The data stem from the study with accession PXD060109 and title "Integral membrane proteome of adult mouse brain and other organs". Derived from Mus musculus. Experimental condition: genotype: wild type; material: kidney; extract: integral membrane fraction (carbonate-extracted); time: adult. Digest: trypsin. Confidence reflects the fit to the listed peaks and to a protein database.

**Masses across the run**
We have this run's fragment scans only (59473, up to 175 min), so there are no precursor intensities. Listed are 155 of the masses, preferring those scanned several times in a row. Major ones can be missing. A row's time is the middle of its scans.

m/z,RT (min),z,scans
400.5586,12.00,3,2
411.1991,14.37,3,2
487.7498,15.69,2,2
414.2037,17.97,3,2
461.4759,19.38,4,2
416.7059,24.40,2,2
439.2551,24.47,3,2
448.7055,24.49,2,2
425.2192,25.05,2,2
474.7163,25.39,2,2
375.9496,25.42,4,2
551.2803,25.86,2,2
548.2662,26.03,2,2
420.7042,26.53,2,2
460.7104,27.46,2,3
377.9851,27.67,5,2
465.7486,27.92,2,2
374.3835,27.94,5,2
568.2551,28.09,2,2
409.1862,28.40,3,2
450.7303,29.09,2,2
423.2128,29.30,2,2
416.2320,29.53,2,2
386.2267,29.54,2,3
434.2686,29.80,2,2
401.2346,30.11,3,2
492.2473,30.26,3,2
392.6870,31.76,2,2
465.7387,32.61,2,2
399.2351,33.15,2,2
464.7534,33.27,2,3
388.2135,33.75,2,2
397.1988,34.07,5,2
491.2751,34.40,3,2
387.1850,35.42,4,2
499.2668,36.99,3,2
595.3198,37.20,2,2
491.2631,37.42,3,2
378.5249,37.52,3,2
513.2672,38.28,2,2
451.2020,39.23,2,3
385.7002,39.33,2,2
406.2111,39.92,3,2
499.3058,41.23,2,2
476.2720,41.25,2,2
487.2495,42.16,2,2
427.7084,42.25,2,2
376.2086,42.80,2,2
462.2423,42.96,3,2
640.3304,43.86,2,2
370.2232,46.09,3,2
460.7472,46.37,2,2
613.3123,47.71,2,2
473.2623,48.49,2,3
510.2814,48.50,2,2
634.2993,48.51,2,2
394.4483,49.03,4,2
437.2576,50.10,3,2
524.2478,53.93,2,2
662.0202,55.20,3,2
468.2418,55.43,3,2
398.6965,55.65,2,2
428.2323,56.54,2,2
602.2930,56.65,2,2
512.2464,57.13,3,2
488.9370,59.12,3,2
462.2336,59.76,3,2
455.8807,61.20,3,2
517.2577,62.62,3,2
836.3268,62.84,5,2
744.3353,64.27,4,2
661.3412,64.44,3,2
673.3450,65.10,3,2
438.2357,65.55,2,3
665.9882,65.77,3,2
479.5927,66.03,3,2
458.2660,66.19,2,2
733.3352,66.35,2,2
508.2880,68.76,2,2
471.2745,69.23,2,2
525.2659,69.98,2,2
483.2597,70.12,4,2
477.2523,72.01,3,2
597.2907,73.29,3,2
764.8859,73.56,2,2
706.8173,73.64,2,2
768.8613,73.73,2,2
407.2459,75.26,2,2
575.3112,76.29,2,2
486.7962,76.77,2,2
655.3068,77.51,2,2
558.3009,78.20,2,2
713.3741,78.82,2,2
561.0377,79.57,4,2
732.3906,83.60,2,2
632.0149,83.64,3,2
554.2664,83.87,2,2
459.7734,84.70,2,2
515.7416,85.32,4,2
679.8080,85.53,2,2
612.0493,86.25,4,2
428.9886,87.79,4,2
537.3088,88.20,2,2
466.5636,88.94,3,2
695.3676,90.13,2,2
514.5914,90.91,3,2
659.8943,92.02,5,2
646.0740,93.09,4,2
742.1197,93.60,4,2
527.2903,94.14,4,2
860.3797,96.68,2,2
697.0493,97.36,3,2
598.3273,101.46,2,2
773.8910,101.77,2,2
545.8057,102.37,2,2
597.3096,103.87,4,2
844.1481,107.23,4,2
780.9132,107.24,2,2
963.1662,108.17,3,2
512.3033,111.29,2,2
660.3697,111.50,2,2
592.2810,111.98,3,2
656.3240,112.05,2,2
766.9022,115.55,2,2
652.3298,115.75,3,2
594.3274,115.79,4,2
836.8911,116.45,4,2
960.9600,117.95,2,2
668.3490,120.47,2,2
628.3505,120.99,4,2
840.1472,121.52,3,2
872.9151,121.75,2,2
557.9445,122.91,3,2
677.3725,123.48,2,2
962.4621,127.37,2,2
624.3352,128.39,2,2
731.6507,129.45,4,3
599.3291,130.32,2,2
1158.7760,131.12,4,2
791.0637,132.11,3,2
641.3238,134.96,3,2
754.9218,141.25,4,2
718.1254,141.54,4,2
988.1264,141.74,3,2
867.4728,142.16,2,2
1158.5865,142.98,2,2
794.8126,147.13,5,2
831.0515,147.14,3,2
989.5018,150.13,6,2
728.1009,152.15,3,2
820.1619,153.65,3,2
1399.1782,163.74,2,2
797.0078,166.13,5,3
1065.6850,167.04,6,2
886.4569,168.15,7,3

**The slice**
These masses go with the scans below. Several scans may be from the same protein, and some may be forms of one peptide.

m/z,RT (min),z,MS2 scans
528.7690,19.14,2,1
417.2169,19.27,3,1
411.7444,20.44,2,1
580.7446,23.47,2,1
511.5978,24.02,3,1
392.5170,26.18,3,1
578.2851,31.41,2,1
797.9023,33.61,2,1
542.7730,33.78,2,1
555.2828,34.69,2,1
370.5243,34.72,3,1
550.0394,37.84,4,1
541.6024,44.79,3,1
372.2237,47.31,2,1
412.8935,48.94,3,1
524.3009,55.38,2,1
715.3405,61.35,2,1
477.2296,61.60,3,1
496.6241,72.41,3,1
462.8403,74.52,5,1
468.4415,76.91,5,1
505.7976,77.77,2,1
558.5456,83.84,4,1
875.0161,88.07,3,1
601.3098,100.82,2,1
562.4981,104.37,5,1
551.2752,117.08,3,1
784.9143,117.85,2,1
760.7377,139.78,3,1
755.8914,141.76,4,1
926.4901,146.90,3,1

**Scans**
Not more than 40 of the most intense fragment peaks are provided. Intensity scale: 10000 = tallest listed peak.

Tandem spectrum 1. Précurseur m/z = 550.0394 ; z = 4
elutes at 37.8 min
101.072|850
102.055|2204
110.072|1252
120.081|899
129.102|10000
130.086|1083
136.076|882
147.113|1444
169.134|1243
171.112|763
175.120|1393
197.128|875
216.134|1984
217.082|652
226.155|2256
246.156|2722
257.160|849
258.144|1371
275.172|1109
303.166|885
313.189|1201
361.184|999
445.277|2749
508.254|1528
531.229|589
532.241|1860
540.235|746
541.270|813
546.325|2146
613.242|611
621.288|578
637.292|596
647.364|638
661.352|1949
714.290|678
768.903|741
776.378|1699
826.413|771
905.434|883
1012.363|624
Explained peaks: 147.113 y1 +K, 275.172 y2 +Q, 445.277 y4 +GL, 546.325 y5 +T, 661.352 y6 +D, 776.378 y7 +D, 216.134 b2 +SK, 303.166 b3 +S, 313.189 b6²⁺ +PKP, 768.903 b14²⁺, 826.413 b15²⁺ +D, 129.102 y1-H2O, 130.086 y1-NH3, 257.160 y2-H2O, 258.144 y2-NH3, 101.072 imm Q, 102.055 imm E
Peptide call: SKSPKPVKPVEDEDDTGLQK
Match confidence: 99%
Next best: none
From: Protocadherin 1 (Pcdh1, F7BJK1)

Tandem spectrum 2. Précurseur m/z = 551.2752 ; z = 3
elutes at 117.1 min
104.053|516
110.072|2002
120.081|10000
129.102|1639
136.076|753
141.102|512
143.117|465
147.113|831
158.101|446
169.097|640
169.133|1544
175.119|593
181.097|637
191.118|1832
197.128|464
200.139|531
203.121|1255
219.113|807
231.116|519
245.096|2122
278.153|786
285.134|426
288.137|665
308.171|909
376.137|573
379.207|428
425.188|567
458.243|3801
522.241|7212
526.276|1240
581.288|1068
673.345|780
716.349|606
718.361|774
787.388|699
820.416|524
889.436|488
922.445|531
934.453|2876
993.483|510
Explained peaks: 147.113 y1 +K, 278.153 y2 +M, 425.188 y3 +M(ox), 522.241 y4 +P, 718.361 y6 +PV, 219.113 b2 +FA, 526.276 b5 +GLH, 673.345 b6 +F, 820.416 b7 +F, 934.453 b8 +N, 129.102 y1-H2O, 458.243 y4-CH4SO, 191.118 a2, 169.133 internal-PV-CO, 197.128 internal-PV, 245.096 internal-PM(ox), 285.134 internal-HF, 308.171 internal-GLH, 376.137 internal-PM(ox)M, 379.207 internal-AGLH, 104.053 imm M, 110.072 imm H, 120.081 imm F
Peptide call: FAGLHFFNPVPM(ox)MK
Match confidence: 90%
Next best: FAGLHFFNPVPMM(ox)K [10%]
From: Hydroxyacyl-coenzyme A dehydrogenase, mitochondrial (Hadh, Q61425)

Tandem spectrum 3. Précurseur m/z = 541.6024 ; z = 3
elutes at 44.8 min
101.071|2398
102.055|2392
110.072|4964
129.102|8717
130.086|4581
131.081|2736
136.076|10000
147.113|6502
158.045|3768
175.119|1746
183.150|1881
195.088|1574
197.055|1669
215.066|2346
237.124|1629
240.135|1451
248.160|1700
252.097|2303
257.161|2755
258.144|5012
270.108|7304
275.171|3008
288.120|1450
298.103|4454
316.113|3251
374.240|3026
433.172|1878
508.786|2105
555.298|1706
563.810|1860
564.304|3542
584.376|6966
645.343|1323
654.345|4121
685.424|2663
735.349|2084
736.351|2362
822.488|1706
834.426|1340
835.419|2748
Explained peaks: 147.113 y1 +K, 275.171 y2 +Q, 374.240 y3 +V, 584.376 y5 +PI, 685.424 y6 +T, 822.488 y7 +H, 508.786 y9²⁺ +GH, 654.345 y11²⁺ +YQ, 158.045 b1 +(fo)-E, 215.066 b2 +G, 316.113 b3 +T, 129.102 y1-H2O, 130.086 y1-NH3, 257.161 y2-H2O, 258.144 y2-NH3, 563.810 y10-H2O²⁺, 564.304 y10-NH3²⁺, 645.343 y11-H2O²⁺, 197.055 b2-H2O, 298.103 b3-H2O, 288.120 a3, 195.088 internal-GH, 101.071 imm Q, 102.055 imm E, 110.072 imm H, 136.076 imm Y
Peptide call: (fo)-EGTYQGHHTPIVQK
Match confidence: 90%
Next best: none
From: Cytochrome c oxidase subunit 3 (mt-Co3, P00416)

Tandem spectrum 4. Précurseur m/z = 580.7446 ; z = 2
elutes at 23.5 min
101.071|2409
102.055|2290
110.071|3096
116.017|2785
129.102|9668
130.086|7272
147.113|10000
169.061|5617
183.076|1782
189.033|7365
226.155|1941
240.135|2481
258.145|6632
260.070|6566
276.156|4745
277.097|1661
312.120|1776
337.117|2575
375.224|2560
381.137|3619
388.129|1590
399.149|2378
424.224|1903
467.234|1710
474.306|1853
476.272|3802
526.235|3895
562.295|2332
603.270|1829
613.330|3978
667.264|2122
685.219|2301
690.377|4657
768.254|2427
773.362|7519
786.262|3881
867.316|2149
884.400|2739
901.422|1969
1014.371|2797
Explained peaks: nothing assigned
Peptide call: not identified

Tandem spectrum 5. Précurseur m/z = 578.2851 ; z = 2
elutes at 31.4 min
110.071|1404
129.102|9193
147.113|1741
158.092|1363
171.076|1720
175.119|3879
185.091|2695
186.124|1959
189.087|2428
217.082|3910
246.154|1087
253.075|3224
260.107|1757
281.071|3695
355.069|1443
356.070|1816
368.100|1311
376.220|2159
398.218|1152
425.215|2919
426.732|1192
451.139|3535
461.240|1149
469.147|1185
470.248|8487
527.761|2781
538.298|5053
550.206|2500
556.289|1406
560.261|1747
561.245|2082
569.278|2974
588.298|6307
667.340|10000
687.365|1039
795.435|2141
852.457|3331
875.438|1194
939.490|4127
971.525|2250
Explained peaks: 175.119 y1 +R, 425.215 y3 +SY, 538.298 y4 +I, 667.340 y5 +E, 795.435 y6 +K, 398.218 y6²⁺, 852.457 y7 +G, 426.732 y7²⁺, 939.490 y8 +S, 470.248 y8²⁺, 527.761 y9²⁺ +D, 217.082 b2 +TD, 158.092 y1-NH3, 461.240 y8-H2O²⁺, 189.087 a2, 569.278 p-H2O²⁺, 186.124 internal-GK
Peptide call: TDSGKEISYR
Match confidence: 99%
Next best: none
From: Sulfide:quinone oxidoreductase, mitochondrial (Sqor, Q9R112)

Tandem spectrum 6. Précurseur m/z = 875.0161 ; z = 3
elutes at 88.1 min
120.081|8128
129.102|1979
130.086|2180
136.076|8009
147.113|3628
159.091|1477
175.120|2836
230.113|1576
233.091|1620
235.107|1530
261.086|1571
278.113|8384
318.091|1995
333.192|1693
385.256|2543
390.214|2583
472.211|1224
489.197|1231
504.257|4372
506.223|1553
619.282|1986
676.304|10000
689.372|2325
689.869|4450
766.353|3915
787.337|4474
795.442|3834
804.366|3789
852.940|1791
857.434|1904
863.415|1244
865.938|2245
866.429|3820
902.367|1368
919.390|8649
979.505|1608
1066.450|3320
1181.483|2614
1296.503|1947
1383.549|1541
Explained peaks: 147.113 y1 +K, 333.192 y2 +W, 390.214 y3 +G, 504.257 y4 +N, 619.282 y5 +D, 676.304 y6 +G, 804.366 y7 +Q, 919.390 y8 +D, 1066.450 y9 +F, 1181.483 y10 +D, 1296.503 y11 +D, 1383.549 y12 +S, 278.113 b2 +YN, 506.223 b4 +LD, 129.102 y1-H2O, 130.086 y1-NH3, 787.337 y7-NH3, 902.367 y8-NH3, 261.086 b2-NH3, 489.197 b4-NH3, 318.091 internal-SDD, 120.081 imm F, 136.076 imm Y, 159.091 imm W
Peptide call: YNLDEETSSGGSSDDFDQGDNGWK
Match confidence: 99%
Next best: none
From: Transmembrane 9 superfamily member 1 (Tm9sf1, Q9DBU0)

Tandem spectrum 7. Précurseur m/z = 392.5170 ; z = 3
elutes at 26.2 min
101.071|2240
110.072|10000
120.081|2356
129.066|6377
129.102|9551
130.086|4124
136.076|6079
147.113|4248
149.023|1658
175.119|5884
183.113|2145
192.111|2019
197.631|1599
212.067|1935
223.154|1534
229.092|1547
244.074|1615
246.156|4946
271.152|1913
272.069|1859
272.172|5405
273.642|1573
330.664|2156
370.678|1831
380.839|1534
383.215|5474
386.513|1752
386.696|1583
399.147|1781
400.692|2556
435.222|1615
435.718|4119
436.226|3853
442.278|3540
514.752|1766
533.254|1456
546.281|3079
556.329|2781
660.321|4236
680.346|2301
Explained peaks: 175.119 y1 +R, 246.156 y2 +A, 383.215 y3 +H, 192.111 y3²⁺, 546.281 y4 +Y, 273.642 y4²⁺, 660.321 y5 +N, 330.664 y5²⁺, 435.718 y7-NH3²⁺, 272.069 b2-NH3, 399.147 b3-H2O, 101.071 a1, 386.513 p-H2O³⁺, 110.072 imm H, 136.076 imm Y
Peptide call: QC(cam)QVNYHAR
Match confidence: 99%
Next best: none
From: Mitochondrial outer membrane protein SLC25A46 (Slc25a46, Q9CQS4)

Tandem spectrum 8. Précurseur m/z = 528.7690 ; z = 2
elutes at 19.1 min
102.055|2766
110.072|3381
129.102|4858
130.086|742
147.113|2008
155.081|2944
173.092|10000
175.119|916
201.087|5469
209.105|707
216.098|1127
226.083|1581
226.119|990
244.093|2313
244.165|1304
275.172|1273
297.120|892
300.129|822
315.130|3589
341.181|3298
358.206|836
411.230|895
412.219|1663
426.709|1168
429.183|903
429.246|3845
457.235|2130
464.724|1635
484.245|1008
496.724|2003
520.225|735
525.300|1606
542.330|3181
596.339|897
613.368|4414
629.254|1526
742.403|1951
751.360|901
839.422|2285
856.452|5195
Explained peaks: nothing assigned
Peptide call: no reliable match

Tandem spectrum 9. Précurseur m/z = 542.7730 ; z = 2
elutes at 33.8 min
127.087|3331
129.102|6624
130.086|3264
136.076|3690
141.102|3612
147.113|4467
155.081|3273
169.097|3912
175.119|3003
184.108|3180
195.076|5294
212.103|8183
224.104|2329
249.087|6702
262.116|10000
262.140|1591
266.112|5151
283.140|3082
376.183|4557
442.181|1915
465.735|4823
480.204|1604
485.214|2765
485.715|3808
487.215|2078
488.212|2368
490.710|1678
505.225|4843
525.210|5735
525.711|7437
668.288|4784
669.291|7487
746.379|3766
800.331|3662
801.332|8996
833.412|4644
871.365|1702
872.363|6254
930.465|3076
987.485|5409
Explained peaks: 175.119 y1 +R, 746.379 y6, 833.412 y7 +S, 930.465 y8 +P, 465.735 y8²⁺, 987.485 y9 +G, 155.081 b2 +PG, 127.087 a2
Peptide call: PGPSSEQLNR
Match confidence: 99%
Next best: none
From: Mitochondrial outer membrane protein SLC25A46 (Slc25a46, Q9CQS4)

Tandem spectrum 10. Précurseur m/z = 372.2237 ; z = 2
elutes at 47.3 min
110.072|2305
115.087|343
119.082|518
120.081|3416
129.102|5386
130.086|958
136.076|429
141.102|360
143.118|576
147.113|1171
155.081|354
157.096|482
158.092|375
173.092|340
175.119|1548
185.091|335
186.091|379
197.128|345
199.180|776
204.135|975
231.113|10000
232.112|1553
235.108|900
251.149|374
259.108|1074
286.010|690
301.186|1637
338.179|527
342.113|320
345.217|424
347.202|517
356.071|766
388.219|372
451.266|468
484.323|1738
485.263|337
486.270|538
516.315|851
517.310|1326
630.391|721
Explained peaks: 147.113 y1 +K, 204.135 y2 +G, 301.186 y3 +P, 388.219 y4 +S, 129.102 y1-H2O, 130.086 y1-NH3
Peptide call: KLNSPGK
Match confidence: 90%
Next best: none
From: ATPase family AAA domain-containing protein 5 (Atad5, Q4QY64)

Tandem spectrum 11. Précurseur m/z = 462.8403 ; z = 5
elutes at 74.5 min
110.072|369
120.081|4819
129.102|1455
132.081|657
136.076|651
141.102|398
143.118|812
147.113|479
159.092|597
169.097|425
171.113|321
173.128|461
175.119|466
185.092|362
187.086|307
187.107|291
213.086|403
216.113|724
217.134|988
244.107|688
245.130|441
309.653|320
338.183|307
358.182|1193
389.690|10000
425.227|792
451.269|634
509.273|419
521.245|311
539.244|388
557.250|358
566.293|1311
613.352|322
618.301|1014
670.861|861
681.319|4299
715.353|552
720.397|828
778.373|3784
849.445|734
Explained peaks: 147.113 y1 +K, 613.352 y10²⁺, 670.861 y11²⁺ +D, 720.397 y12²⁺ +V, 185.092 b2 +SP, 557.250 b6, 129.102 y1-H2O, 539.244 b6-H2O, 110.072 imm H, 159.092 imm W
Peptide call: SPVADSAGWVDVDKETLQHKK
Match confidence: 90%
Next best: none
From: Sulfide:quinone oxidoreductase, mitochondrial (Sqor, Q9R112)
Likely co-fragmented peptide: FPDDLYR [z=2] - 175.119 y1, 245.130 b2, 338.183 y2, 451.269 y3, 566.293 y4, 681.319 y5, 778.373 y6

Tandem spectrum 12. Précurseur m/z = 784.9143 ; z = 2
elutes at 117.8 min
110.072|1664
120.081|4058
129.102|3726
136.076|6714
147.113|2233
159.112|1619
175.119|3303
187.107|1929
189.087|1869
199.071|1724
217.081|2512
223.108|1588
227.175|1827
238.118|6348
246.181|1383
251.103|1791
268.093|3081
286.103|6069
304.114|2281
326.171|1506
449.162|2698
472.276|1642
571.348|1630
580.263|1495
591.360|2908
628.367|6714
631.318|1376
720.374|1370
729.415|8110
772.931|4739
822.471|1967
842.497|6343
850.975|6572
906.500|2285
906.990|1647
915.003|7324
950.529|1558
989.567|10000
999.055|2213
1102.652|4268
Explained peaks: 147.113 y1 +K, 246.181 y2 +V, 571.348 y5 +PEV, 628.367 y6 +G, 729.415 y7 +T, 842.497 y8 +I, 989.567 y9 +F, 1102.652 y10 +L, 217.081 b2 +DT, 304.114 b3 +S, 580.263 b5 +YL, 129.102 y1-H2O, 199.071 b2-H2O, 286.103 b3-H2O, 449.162 b4-H2O, 189.087 a2, 223.108 internal-SY-CO, 251.103 internal-SY, 326.171 internal-PEV, 120.081 imm F, 136.076 imm Y
Peptide call: DTSYLFITGPEVVK
Match confidence: 99%
Next best: none
From: Propionyl-CoA carboxylase beta chain, mitochondrial (Pccb, Q99MN9)

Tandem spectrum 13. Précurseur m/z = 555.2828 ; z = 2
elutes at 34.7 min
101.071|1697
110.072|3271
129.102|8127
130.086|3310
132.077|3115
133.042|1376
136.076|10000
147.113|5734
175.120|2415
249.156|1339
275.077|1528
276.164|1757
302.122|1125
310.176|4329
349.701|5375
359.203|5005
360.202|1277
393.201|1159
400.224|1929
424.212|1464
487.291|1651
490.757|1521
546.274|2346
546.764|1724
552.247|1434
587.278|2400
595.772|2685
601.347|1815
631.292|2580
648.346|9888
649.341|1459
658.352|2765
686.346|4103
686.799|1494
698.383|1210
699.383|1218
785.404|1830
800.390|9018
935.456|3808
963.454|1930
Explained peaks: 147.113 y1 +K, 310.176 y2 +Y, 490.757 y8²⁺, 587.278 b5, 686.346 b6 +V, 800.390 b7 +N, 963.454 b8 +Y, 129.102 y1-H2O, 130.086 y1-NH3, 658.352 a6, 935.456 a8, 546.274 p-H2O²⁺, 546.764 p-NH3²⁺, 136.076 imm Y
Peptide call: ERDVSVNYK
Match confidence: 99%
Next best: none
From: Sulfide:quinone oxidoreductase, mitochondrial (Sqor, Q9R112)

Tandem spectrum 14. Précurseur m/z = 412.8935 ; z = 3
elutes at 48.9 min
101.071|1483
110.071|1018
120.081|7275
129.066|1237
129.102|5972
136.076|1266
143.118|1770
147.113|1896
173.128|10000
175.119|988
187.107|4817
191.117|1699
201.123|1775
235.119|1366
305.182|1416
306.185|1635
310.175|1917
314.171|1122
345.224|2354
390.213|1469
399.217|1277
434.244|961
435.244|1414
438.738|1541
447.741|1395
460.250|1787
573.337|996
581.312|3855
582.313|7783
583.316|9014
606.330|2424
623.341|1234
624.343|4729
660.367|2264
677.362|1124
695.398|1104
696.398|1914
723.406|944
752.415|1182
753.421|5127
Explained peaks: 175.119 y1 +R, 345.224 y3 +GL, 460.250 y4 +D, 573.337 y5 +L, 660.367 y6 +S, 399.217 y7²⁺ +H, 447.741 y8²⁺ +P, 390.213 y7-H2O²⁺, 438.738 y8-H2O²⁺, 187.107 a2, 110.071 imm H
Peptide call: DVKPHSLDGLR
Match confidence: 99%
Next best: none
From: Transmembrane 9 superfamily member 1 (Tm9sf1, Q9DBU0)

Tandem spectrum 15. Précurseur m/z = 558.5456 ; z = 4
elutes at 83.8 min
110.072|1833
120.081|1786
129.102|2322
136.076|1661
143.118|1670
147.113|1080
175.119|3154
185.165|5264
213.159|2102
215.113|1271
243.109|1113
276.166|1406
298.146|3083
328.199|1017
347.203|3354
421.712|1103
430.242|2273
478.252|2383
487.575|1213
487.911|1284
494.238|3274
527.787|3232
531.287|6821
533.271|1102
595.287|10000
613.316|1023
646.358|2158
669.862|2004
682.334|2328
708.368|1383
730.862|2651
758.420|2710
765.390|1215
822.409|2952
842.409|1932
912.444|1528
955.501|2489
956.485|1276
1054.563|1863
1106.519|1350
Explained peaks: 175.119 y1 +R, 276.166 y2 +T, 347.203 y3 +A, 494.238 y4 +M(ox), 595.287 y5 +T, 298.146 y5²⁺, 708.368 y6 +I, 765.390 y7 +G, 822.409 y8 +G, 842.409 b7, 421.712 b7²⁺, 955.501 b8 +L, 478.252 b8²⁺, 1054.563 b9 +V, 527.787 b9²⁺, 669.862 b13²⁺, 430.242 y4-CH4SO, 531.287 y5-CH4SO, 185.165 internal-VL-CO, 213.159 internal-VL, 243.109 internal-GGGA, 110.072 imm H, 136.076 imm Y
Peptide call: AKNHYEVLVLGGGAGGITM(ox)ATR
Match confidence: 99%
Next best: none
From: Sulfide:quinone oxidoreductase, mitochondrial (Sqor, Q9R112)

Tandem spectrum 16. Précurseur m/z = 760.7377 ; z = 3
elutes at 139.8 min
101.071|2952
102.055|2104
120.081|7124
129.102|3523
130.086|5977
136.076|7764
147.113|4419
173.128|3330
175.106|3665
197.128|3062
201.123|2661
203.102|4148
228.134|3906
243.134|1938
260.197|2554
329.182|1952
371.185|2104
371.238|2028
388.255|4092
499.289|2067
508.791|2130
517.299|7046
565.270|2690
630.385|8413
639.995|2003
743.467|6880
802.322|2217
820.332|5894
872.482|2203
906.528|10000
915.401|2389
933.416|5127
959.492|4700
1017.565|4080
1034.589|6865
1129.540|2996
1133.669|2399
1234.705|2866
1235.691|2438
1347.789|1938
Explained peaks: 147.113 y1 +K, 260.197 y2 +I, 388.255 y3 +Q, 517.299 y4 +E, 630.385 y5 +L, 743.467 y6 +L, 906.528 y7 +Y, 1034.589 y8 +Q, 1234.705 y10 +TV, 1347.789 y11 +L, 203.102 b2 +TT, 820.332 b8, 933.416 b9 +I, 129.102 y1-H2O, 130.086 y1-NH3, 499.289 y4-H2O, 1017.565 y8-NH3, 508.791 y8-H2O²⁺, 802.322 b8-H2O, 915.401 b9-H2O, 1129.540 b11-H2O, 175.106 a2, 173.128 internal-TV-CO, 201.123 internal-TV, 228.134 internal-VQ, 243.134 internal-EI, 329.182 internal-TVQ, 101.071 imm Q, 102.055 imm E, 136.076 imm Y
Peptide call: TTGSTENEILTVQYLLEQIK
Match confidence: 99%
Next best: none
From: Endoplasmic reticulum metallopeptidase 1 (Ermp1, Q3UVK0)

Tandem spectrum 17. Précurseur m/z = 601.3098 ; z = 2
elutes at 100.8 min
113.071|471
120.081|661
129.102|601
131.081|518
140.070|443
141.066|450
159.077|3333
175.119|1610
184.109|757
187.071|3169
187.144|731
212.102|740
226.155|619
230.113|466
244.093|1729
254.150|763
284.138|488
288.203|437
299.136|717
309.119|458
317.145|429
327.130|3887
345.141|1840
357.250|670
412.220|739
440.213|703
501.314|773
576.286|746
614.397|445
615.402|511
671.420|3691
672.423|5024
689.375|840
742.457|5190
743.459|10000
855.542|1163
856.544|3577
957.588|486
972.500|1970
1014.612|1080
Explained peaks: 175.119 y1 +R, 576.286 y4 +WNT, 689.375 y5 +L, 972.500 y7 +PW, 230.113 b2 +QT, 212.102 b2-H2O
Peptide call: QTPWLWNTR
Match confidence: 90%
Next best: none
From: Ceramide synthase 6 (Cers6, Q8C172)

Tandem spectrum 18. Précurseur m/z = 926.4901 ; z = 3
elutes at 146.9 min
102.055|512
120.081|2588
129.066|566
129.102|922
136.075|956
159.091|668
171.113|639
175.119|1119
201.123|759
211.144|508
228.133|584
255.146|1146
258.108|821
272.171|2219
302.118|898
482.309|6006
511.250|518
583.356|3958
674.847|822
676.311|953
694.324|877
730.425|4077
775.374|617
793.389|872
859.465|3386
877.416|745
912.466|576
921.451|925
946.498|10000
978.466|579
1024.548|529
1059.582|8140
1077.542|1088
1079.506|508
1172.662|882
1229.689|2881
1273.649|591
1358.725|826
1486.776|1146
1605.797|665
Explained peaks: 175.119 y1 +R, 272.171 y2 +P, 482.309 y4 +PL, 583.356 y5 +T, 730.425 y6 +F, 859.465 y7 +E, 946.498 y8 +S, 1059.582 y9 +I, 1172.662 y10 +I, 1229.689 y11 +G, 1358.725 y12 +E, 1486.776 y14 +GA, 694.324 b7, 793.389 b8 +V, 921.451 b9 +Q, 978.466 b10 +G, 1077.542 b11 +V, 1605.797 b17, 255.146 y2-NH3, 676.311 b7-H2O, 775.374 b8-H2O, 1273.649 b13-H2O, 129.066 internal-GA, 171.113 internal-LG, 201.123 internal-VT, 211.144 internal-PL, 228.133 internal-VQ, 258.108 internal-GAE, 102.055 imm E, 120.081 imm F
Peptide call: GMGSTFIVQGVTLGAEGIISEFTPLPR
Match confidence: 99%
Next best: none
From: Mitochondrial outer membrane protein SLC25A46 (Slc25a46, Q9CQS4)

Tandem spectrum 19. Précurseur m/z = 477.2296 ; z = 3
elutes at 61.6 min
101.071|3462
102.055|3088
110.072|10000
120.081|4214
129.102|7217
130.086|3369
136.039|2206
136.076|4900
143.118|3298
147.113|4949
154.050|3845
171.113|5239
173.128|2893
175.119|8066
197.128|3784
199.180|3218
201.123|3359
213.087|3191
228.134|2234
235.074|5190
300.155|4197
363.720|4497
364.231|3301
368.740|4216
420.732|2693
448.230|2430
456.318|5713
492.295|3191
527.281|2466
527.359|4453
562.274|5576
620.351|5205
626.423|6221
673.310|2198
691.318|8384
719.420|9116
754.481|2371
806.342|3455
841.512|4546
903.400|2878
Explained peaks: 175.119 y1 +R, 448.230 y3 +C(cam)I, 562.274 y4 +N, 691.318 y5 +E, 806.342 y6 +D, 903.400 y7 +P, 171.113 b2 +VA, 300.155 b3 +E, 527.281 b5 +LN, 673.310 y5-H2O, 143.118 a2, 102.055 imm E
Peptide call: VAELNPDENC(cam)IR
Match confidence: 99%
Next best: none
From: Sulfide:quinone oxidoreductase, mitochondrial (Sqor, Q9R112)
Likely co-fragmented peptide: LSQVAPVLK [z=2] - 147.113 y1, 201.123 b2, 456.318 y4, 626.423 y6, 754.481 y7, 841.512 y8

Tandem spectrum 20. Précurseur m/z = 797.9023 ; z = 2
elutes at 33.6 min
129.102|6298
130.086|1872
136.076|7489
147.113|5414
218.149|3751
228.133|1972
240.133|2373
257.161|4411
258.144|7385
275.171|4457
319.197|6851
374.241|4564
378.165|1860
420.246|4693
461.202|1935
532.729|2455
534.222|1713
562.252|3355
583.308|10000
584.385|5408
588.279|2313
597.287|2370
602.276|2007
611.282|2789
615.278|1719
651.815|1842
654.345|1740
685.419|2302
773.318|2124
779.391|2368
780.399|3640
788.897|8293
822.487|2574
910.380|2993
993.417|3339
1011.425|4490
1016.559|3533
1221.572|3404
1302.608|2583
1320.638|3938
Compared with scan 3, this peptide measures about 28.00 Da lighter. Recurring here: that scan's y1, y2, y3, y5, y6, y7 and y11²⁺.
Explained peaks: 147.113 y1 +K, 275.171 y2 +Q, 374.241 y3 +V, 584.385 y5 +PI, 685.419 y6 +T, 822.487 y7 +H, 1016.559 y9 +GH, 654.345 y11²⁺ +YQ, 773.318 b7, 910.380 b8 +H, 1011.425 b9 +T, 1221.572 b11 +PI, 611.282 b11²⁺, 1320.638 b12 +V, 129.102 y1-H2O, 130.086 y1-NH3, 257.161 y2-H2O, 258.144 y2-NH3, 378.165 b7-H2O²⁺, 993.417 b9-H2O, 602.276 b11-H2O²⁺, 1302.608 b12-H2O, 651.815 b12-H2O²⁺, 788.897 p-H2O²⁺, 228.133 internal-VQ, 136.076 imm Y
Peptide call: EGTYQGHHTPIVQK
Match confidence: 99%
Next best: none
From: Cytochrome c oxidase subunit 3 (mt-Co3, P00416)

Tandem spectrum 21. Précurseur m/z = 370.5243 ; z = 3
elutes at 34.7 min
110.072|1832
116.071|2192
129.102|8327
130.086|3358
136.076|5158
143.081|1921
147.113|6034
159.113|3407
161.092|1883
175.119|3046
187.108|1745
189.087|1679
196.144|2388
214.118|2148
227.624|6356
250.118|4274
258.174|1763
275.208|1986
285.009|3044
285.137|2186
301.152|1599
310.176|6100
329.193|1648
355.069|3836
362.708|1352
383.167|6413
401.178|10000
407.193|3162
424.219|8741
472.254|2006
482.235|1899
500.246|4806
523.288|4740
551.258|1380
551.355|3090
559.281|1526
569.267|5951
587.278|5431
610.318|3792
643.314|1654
Same neutral mass as scan 13, in a different charge state and at about the same time. Recurring here: that scan's b5, y1 and y2.
Explained peaks: 147.113 y1 +K, 310.176 y2 +Y, 424.219 y3 +N, 523.288 y4 +V, 610.318 y5 +S, 401.178 b3 +ERD, 500.246 b4 +V, 587.278 b5 +S, 482.235 b8²⁺ +VNY, 129.102 y1-H2O, 130.086 y1-NH3, 407.193 y3-NH3, 383.167 b3-H2O, 569.267 b5-H2O, 285.137 b5-H2O²⁺, 472.254 a4, 559.281 a5, 159.113 internal-VS-CO, 187.108 internal-VS, 214.118 internal-VN, 301.152 internal-SVN, 136.076 imm Y
Peptide call: ERDVSVNYK
Match confidence: 99%
Next best: none
From: Sulfide:quinone oxidoreductase, mitochondrial (Sqor, Q9R112)

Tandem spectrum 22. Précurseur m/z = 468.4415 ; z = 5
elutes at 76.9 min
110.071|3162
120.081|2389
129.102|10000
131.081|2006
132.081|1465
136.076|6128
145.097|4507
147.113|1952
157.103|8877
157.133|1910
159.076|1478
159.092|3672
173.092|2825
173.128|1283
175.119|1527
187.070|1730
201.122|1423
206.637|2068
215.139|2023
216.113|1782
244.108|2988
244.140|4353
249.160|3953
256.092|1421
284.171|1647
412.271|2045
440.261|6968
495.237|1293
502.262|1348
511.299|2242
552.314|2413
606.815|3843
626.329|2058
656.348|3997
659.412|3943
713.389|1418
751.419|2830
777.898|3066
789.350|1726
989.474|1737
Explained peaks: 147.113 y1 +K, 284.171 y2 +H, 606.815 y10²⁺, 656.348 y11²⁺ +V, 777.898 y13²⁺ +GW, 244.140 b2 +RS, 440.261 b4 +PV, 511.299 b5 +A, 626.329 b6 +D, 129.102 y1-H2O, 110.071 imm H, 159.092 imm W
Peptide call: RSPVADSAGWVDVDKETLQHK
Match confidence: 90%
Next best: none
From: Sulfide:quinone oxidoreductase, mitochondrial (Sqor, Q9R112)

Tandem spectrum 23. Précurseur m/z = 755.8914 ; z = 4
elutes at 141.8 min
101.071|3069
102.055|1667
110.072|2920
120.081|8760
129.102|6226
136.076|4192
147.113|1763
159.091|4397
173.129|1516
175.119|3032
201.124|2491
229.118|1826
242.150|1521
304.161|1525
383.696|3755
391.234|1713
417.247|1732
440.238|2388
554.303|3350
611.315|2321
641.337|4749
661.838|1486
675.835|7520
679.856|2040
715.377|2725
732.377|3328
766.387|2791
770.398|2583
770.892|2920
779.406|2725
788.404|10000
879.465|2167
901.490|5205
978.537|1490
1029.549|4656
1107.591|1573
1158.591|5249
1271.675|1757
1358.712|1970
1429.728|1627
Explained peaks: 175.119 y1 +R, 304.161 y2 +E, 417.247 y3 +L, 554.303 y4 +H, 641.337 y5 +S, 788.404 y6 +F, 901.490 y7 +I, 1029.549 y8 +Q, 1158.591 y9 +E, 1271.675 y10 +I, 1358.712 y11 +S, 679.856 y11²⁺, 1429.728 y12 +A, 715.377 y12²⁺, 779.406 y13²⁺ +Q, 766.387 b7, 383.696 b7²⁺, 879.465 b8 +L, 440.238 b8²⁺, 978.537 b9 +V, 1107.591 b10 +E, 611.315 b11²⁺ +N, 675.835 b12²⁺ +E, 732.377 b13²⁺ +I, 770.398 y6-H2O, 770.892 y13-NH3²⁺, 173.129 internal-SI-CO, 201.124 internal-SI, 229.118 internal-VE, 242.150 internal-IQ, 101.071 imm Q, 102.055 imm E, 110.072 imm H, 120.081 imm F
Peptide call: ADKQSVHLVENEIQASIEQIFSHLER
Match confidence: 99%
Next best: none
From: Golgi SNAP receptor complex member 2 (Gosr2, O35166)

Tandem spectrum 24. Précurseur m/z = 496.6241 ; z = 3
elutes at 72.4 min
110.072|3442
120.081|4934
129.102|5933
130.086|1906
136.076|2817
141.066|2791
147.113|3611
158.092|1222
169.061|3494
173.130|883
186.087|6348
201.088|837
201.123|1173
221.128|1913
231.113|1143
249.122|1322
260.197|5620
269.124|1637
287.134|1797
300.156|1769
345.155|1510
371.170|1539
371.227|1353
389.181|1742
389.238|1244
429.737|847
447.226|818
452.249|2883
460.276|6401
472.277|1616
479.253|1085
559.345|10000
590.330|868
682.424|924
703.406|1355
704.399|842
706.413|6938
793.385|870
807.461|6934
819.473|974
Explained peaks: 147.113 y1 +K, 260.197 y2 +L, 389.238 y3 +E, 129.102 y1-H2O, 130.086 y1-NH3, 371.227 y3-H2O
Peptide call: KSRQGSLVLEELK at M+1
Match confidence: 25%
Next best: TVTVLAQVHPTPPK [25%]

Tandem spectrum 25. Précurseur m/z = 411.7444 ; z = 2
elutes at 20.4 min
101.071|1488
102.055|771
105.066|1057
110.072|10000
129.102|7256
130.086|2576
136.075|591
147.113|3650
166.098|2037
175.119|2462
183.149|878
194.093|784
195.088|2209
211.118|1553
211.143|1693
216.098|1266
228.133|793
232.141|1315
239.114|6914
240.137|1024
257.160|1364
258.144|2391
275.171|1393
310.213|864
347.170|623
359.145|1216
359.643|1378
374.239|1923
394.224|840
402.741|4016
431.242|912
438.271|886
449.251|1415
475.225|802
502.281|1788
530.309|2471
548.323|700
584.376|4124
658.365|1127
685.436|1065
Compared with scan 20, the neutral mass is about 772.32 Da lighter. The peaks in common include scan 20's y1, y2, y3 and y5. Moved by the same mass: scan 20's b9 to 239.114 (b2 here), b11 to 449.251 (b4 here), b12 to 548.323 (b5 here).
Explained peaks: 147.113 y1 +K, 275.171 y2 +Q, 374.239 y3 +V, 584.376 y5 +PI, 239.114 b2 +HT, 449.251 b4 +PI, 548.323 b5 +V, 129.102 y1-H2O, 130.086 y1-NH3, 257.160 y2-H2O, 258.144 y2-NH3, 431.242 b4-H2O, 530.309 b5-H2O, 658.365 b6-H2O, 211.118 a2, 402.741 p-H2O²⁺, 183.149 internal-PI-CO, 211.143 internal-PI, 228.133 internal-VQ, 310.213 internal-PIV, 438.271 internal-PIVQ, 101.071 imm Q, 110.072 imm H
Peptide call: HTPIVQK
Match confidence: 99%
Next best: none
From: Cytochrome c oxidase subunit 3 (mt-Co3, P00416)

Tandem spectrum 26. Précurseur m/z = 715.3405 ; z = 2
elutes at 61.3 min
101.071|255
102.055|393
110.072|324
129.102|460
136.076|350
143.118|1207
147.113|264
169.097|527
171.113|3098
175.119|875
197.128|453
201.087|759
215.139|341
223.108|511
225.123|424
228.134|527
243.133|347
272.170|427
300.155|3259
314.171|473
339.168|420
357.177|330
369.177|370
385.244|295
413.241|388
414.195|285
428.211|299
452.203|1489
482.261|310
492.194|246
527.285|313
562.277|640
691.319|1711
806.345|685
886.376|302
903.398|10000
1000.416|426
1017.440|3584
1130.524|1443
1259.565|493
Same neutral mass as scan 19, in a different charge state and at about the same time. Recurring here: scan 19's b2, b3, b5, y1, y4, y5, y6 and y7.
Explained peaks: 175.119 y1 +R, 562.277 y4 +NC(cam)I, 691.319 y5 +E, 806.345 y6 +D, 903.398 y7 +P, 452.203 y7²⁺, 1017.440 y8 +N, 1130.524 y9 +L, 1259.565 y10 +E, 171.113 b2 +VA, 300.155 b3 +E, 413.241 b4 +L, 527.285 b5 +N, 886.376 y7-NH3, 1000.416 y8-NH3, 143.118 a2, 385.244 a4, 201.087 internal-AE, 215.139 internal-EL-CO, 225.123 internal-EL-H2O, 228.134 internal-LN, 243.133 internal-EL, 314.171 internal-AEL, 339.168 internal-ELN-H2O, 357.177 internal-ELN, 428.211 internal-AELN, 102.055 imm E
Peptide call: VAELNPDENC(cam)IR
Match confidence: 99%
Next best: none
From: Sulfide:quinone oxidoreductase, mitochondrial (Sqor, Q9R112)

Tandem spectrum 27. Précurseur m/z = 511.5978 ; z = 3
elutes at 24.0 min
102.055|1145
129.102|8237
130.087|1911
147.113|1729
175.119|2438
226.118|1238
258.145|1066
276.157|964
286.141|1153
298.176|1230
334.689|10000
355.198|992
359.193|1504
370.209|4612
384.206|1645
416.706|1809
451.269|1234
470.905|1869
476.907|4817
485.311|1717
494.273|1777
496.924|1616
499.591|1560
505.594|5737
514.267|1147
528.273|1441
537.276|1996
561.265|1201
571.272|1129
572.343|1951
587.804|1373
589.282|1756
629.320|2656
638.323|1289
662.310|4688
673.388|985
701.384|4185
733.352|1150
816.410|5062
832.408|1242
Explained peaks: 147.113 y1 +K, 276.157 y2 +E, 359.193 y6²⁺, 832.408 y7 +D, 416.706 y7²⁺, 701.384 b7, 816.410 b8 +D, 129.102 y1-H2O, 130.087 y1-NH3, 258.145 y2-H2O, 673.388 a7, 505.594 p-H2O³⁺, 102.055 imm E
Peptide call: TQGVTLTDLQEAEK
Match confidence: 55%
Next best: KEETLREEELEK [15%]
From: Protein phosphatase 1 regulatory subunit 12A (Ppp1r12a, Q9DBR7) (or a close relative), if the peptide is right

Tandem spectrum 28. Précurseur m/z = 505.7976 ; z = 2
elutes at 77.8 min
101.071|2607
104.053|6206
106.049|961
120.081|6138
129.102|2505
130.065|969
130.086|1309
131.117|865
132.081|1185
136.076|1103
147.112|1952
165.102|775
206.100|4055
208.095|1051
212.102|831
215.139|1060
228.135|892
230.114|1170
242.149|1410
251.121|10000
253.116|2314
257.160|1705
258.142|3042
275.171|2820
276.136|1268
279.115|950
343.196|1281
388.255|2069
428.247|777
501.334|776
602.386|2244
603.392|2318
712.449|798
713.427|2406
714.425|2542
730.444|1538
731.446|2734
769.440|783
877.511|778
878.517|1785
Explained peaks: 147.112 y1 +K, 428.247 y4 +PSP, 769.440 y7 +DLL, 242.149 b2 +LQ, 129.102 y1-H2O, 130.086 y1-NH3, 101.071 imm Q
Peptide call: LQDLLPSPK
Match confidence: 90%
Next best: none
From: lysophospholipase (Pnpla6, A0A140LI54)
Likely co-fragmented peptide: MFQTLIQK [z=2] - 275.171 y2, 279.115 b2, 388.255 y3, 602.386 y5, 730.444 y6, 877.511 y7

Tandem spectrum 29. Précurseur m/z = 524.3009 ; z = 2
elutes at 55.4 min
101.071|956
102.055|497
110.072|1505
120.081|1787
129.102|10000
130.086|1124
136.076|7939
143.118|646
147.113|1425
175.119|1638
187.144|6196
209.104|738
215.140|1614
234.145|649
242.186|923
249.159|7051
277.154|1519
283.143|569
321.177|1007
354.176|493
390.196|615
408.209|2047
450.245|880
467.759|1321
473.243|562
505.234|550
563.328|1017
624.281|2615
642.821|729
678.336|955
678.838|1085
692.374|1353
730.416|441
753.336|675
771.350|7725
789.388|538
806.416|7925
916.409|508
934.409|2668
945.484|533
Explained peaks: 175.119 y1 +R, 450.245 y3 +FQ, 563.328 y4 +L, 692.374 y5 +E, 806.416 y6 +N, 467.759 y7²⁺ +K, 242.186 b2 +LK, 789.388 y6-NH3, 101.071 imm Q, 102.055 imm E, 120.081 imm F
Peptide call: LKNELFQR
Match confidence: 99%
Next best: none
From: Hydroxyacyl-coenzyme A dehydrogenase, mitochondrial (Hadh, Q61425)
Likely co-fragmented peptide: IYFTDSSSK [z=2] - 147.113 y1, 234.145 y2, 277.154 b2, 321.177 y3, 408.209 y4, 624.281 y6, 771.350 y7, 934.409 y8

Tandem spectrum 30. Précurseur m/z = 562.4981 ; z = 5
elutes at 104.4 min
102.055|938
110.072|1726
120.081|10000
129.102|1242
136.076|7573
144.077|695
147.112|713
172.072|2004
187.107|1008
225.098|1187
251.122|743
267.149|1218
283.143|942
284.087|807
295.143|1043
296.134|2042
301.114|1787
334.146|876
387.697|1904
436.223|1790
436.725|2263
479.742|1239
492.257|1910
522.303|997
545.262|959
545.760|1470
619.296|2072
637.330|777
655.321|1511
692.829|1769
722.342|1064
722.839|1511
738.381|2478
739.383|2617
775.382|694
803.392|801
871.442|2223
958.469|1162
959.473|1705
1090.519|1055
Explained peaks: 775.382 b14²⁺, 187.107 a2, 102.055 imm E, 110.072 imm H, 136.076 imm Y
Peptide call: DVKPHSLDGLRSDELLGLTHTYSVR
Match confidence: 60%
Next best: none
From: Transmembrane 9 superfamily member 1 (Tm9sf1, Q9DBU0), if the peptide is right

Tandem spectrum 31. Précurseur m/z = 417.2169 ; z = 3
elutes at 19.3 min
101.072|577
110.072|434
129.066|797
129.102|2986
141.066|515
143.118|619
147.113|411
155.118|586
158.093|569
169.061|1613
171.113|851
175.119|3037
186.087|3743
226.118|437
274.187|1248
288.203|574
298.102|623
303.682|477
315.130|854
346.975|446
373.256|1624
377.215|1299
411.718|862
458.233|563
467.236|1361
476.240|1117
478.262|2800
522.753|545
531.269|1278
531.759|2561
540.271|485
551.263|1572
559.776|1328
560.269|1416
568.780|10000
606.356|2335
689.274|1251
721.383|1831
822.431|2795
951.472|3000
Explained peaks: 175.119 y1 +R, 377.215 y3 +TT, 478.262 y4 +T, 606.356 y5 +K, 303.682 y5²⁺, 721.383 y6 +D, 822.431 y7 +T, 411.718 y7²⁺, 951.472 y8 +E, 476.240 y8²⁺, 540.271 y9²⁺ +Q, 568.780 y10²⁺ +G, 171.113 b2 +IG, 158.093 y1-NH3, 467.236 y8-H2O²⁺, 531.269 y9-H2O²⁺, 531.759 y9-NH3²⁺, 559.776 y10-H2O²⁺, 560.269 y10-NH3²⁺, 143.118 a2, 186.087 internal-GQ, 315.130 internal-GQE, 101.072 imm Q
Peptide call: IGQETDKTTTR
Match confidence: 99%
Next best: none
From: Nck-associated protein 1 (Nckap1, P28660)

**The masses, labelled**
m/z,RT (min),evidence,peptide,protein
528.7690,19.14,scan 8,unknown,-
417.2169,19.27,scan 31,IGQETDKTTTR,Nckap1
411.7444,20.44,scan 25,HTPIVQK,mt-Co3
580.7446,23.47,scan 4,unknown,-
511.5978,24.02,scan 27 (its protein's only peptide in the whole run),TQGVTLTDLQEAEK (uncertain),"Ppp1r12a (or a close relative), if the peptide is right (rests on one peptide)"
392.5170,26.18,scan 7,QC(cam)QVNYHAR,Slc25a46
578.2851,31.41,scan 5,TDSGKEISYR,Sqor
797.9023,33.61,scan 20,EGTYQGHHTPIVQK,mt-Co3
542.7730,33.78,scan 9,PGPSSEQLNR,Slc25a46
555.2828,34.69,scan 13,ERDVSVNYK,Sqor
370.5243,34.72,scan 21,ERDVSVNYK,Sqor
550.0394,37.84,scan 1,SKSPKPVKPVEDEDDTGLQK,Pcdh1
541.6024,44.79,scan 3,(fo)-EGTYQGHHTPIVQK,mt-Co3
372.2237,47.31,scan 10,KLNSPGK,Atad5
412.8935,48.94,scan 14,DVKPHSLDGLR,Tm9sf1
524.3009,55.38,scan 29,LKNELFQR,Hadh
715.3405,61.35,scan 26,VAELNPDENC(cam)IR,Sqor
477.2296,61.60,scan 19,VAELNPDENC(cam)IR,Sqor
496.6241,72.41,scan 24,KSRQGSLVLEELK at M+1 (only a guess),-
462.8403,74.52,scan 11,SPVADSAGWVDVDKETLQHKK,Sqor
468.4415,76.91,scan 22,RSPVADSAGWVDVDKETLQHK,Sqor
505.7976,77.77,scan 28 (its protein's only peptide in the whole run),LQDLLPSPK,Pnpla6 (rests on one peptide)
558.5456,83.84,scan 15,AKNHYEVLVLGGGAGGITM(ox)ATR,Sqor
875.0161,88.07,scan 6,YNLDEETSSGGSSDDFDQGDNGWK,Tm9sf1
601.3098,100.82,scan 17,QTPWLWNTR,Cers6
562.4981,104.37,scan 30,DVKPHSLDGLRSDELLGLTHTYSVR (uncertain),"Tm9sf1, if the peptide is right"
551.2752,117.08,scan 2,FAGLHFFNPVPM(ox)MK (site uncertain),Hadh
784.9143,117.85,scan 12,DTSYLFITGPEVVK,Pccb
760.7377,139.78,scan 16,TTGSTENEILTVQYLLEQIK,Ermp1
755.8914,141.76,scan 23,ADKQSVHLVENEIQASIEQIFSHLER,Gosr2
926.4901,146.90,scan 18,GMGSTFIVQGVTLGAEGIISEFTPLPR,Slc25a46

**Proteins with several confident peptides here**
- Scans 2 and 29: 2 peptides of Hydroxyacyl-coenzyme A dehydrogenase, mitochondrial (Hadh, Q61425). These scans cover residues 126-133 and 166-179 of its 314 residues.
- Scans 3, 20 and 25: 2 peptides of Cytochrome c oxidase subunit 3 (mt-Co3, P00416). These scans cover residues 64-77 of its 261 residues.
- Scans 5, 11, 13, 15, 19, 21, 22 and 26: 6 peptides of Sulfide:quinone oxidoreductase, mitochondrial (Sqor, Q9R112). These scans cover residues 40-61, 118-139, 252-260 and 306-327 of its 450 residues.
- Scans 6 and 14: 2 peptides of Transmembrane 9 superfamily member 1 (Tm9sf1, Q9DBU0). These scans cover residues 183-193 and 268-291 of its 606 residues. Scan 30 may belong here too.
- Scans 7, 9 and 18: 3 peptides of Mitochondrial outer membrane protein SLC25A46 (Slc25a46, Q9CQS4). These scans cover residues 90-99, 126-134 and 162-188 of its 418 residues.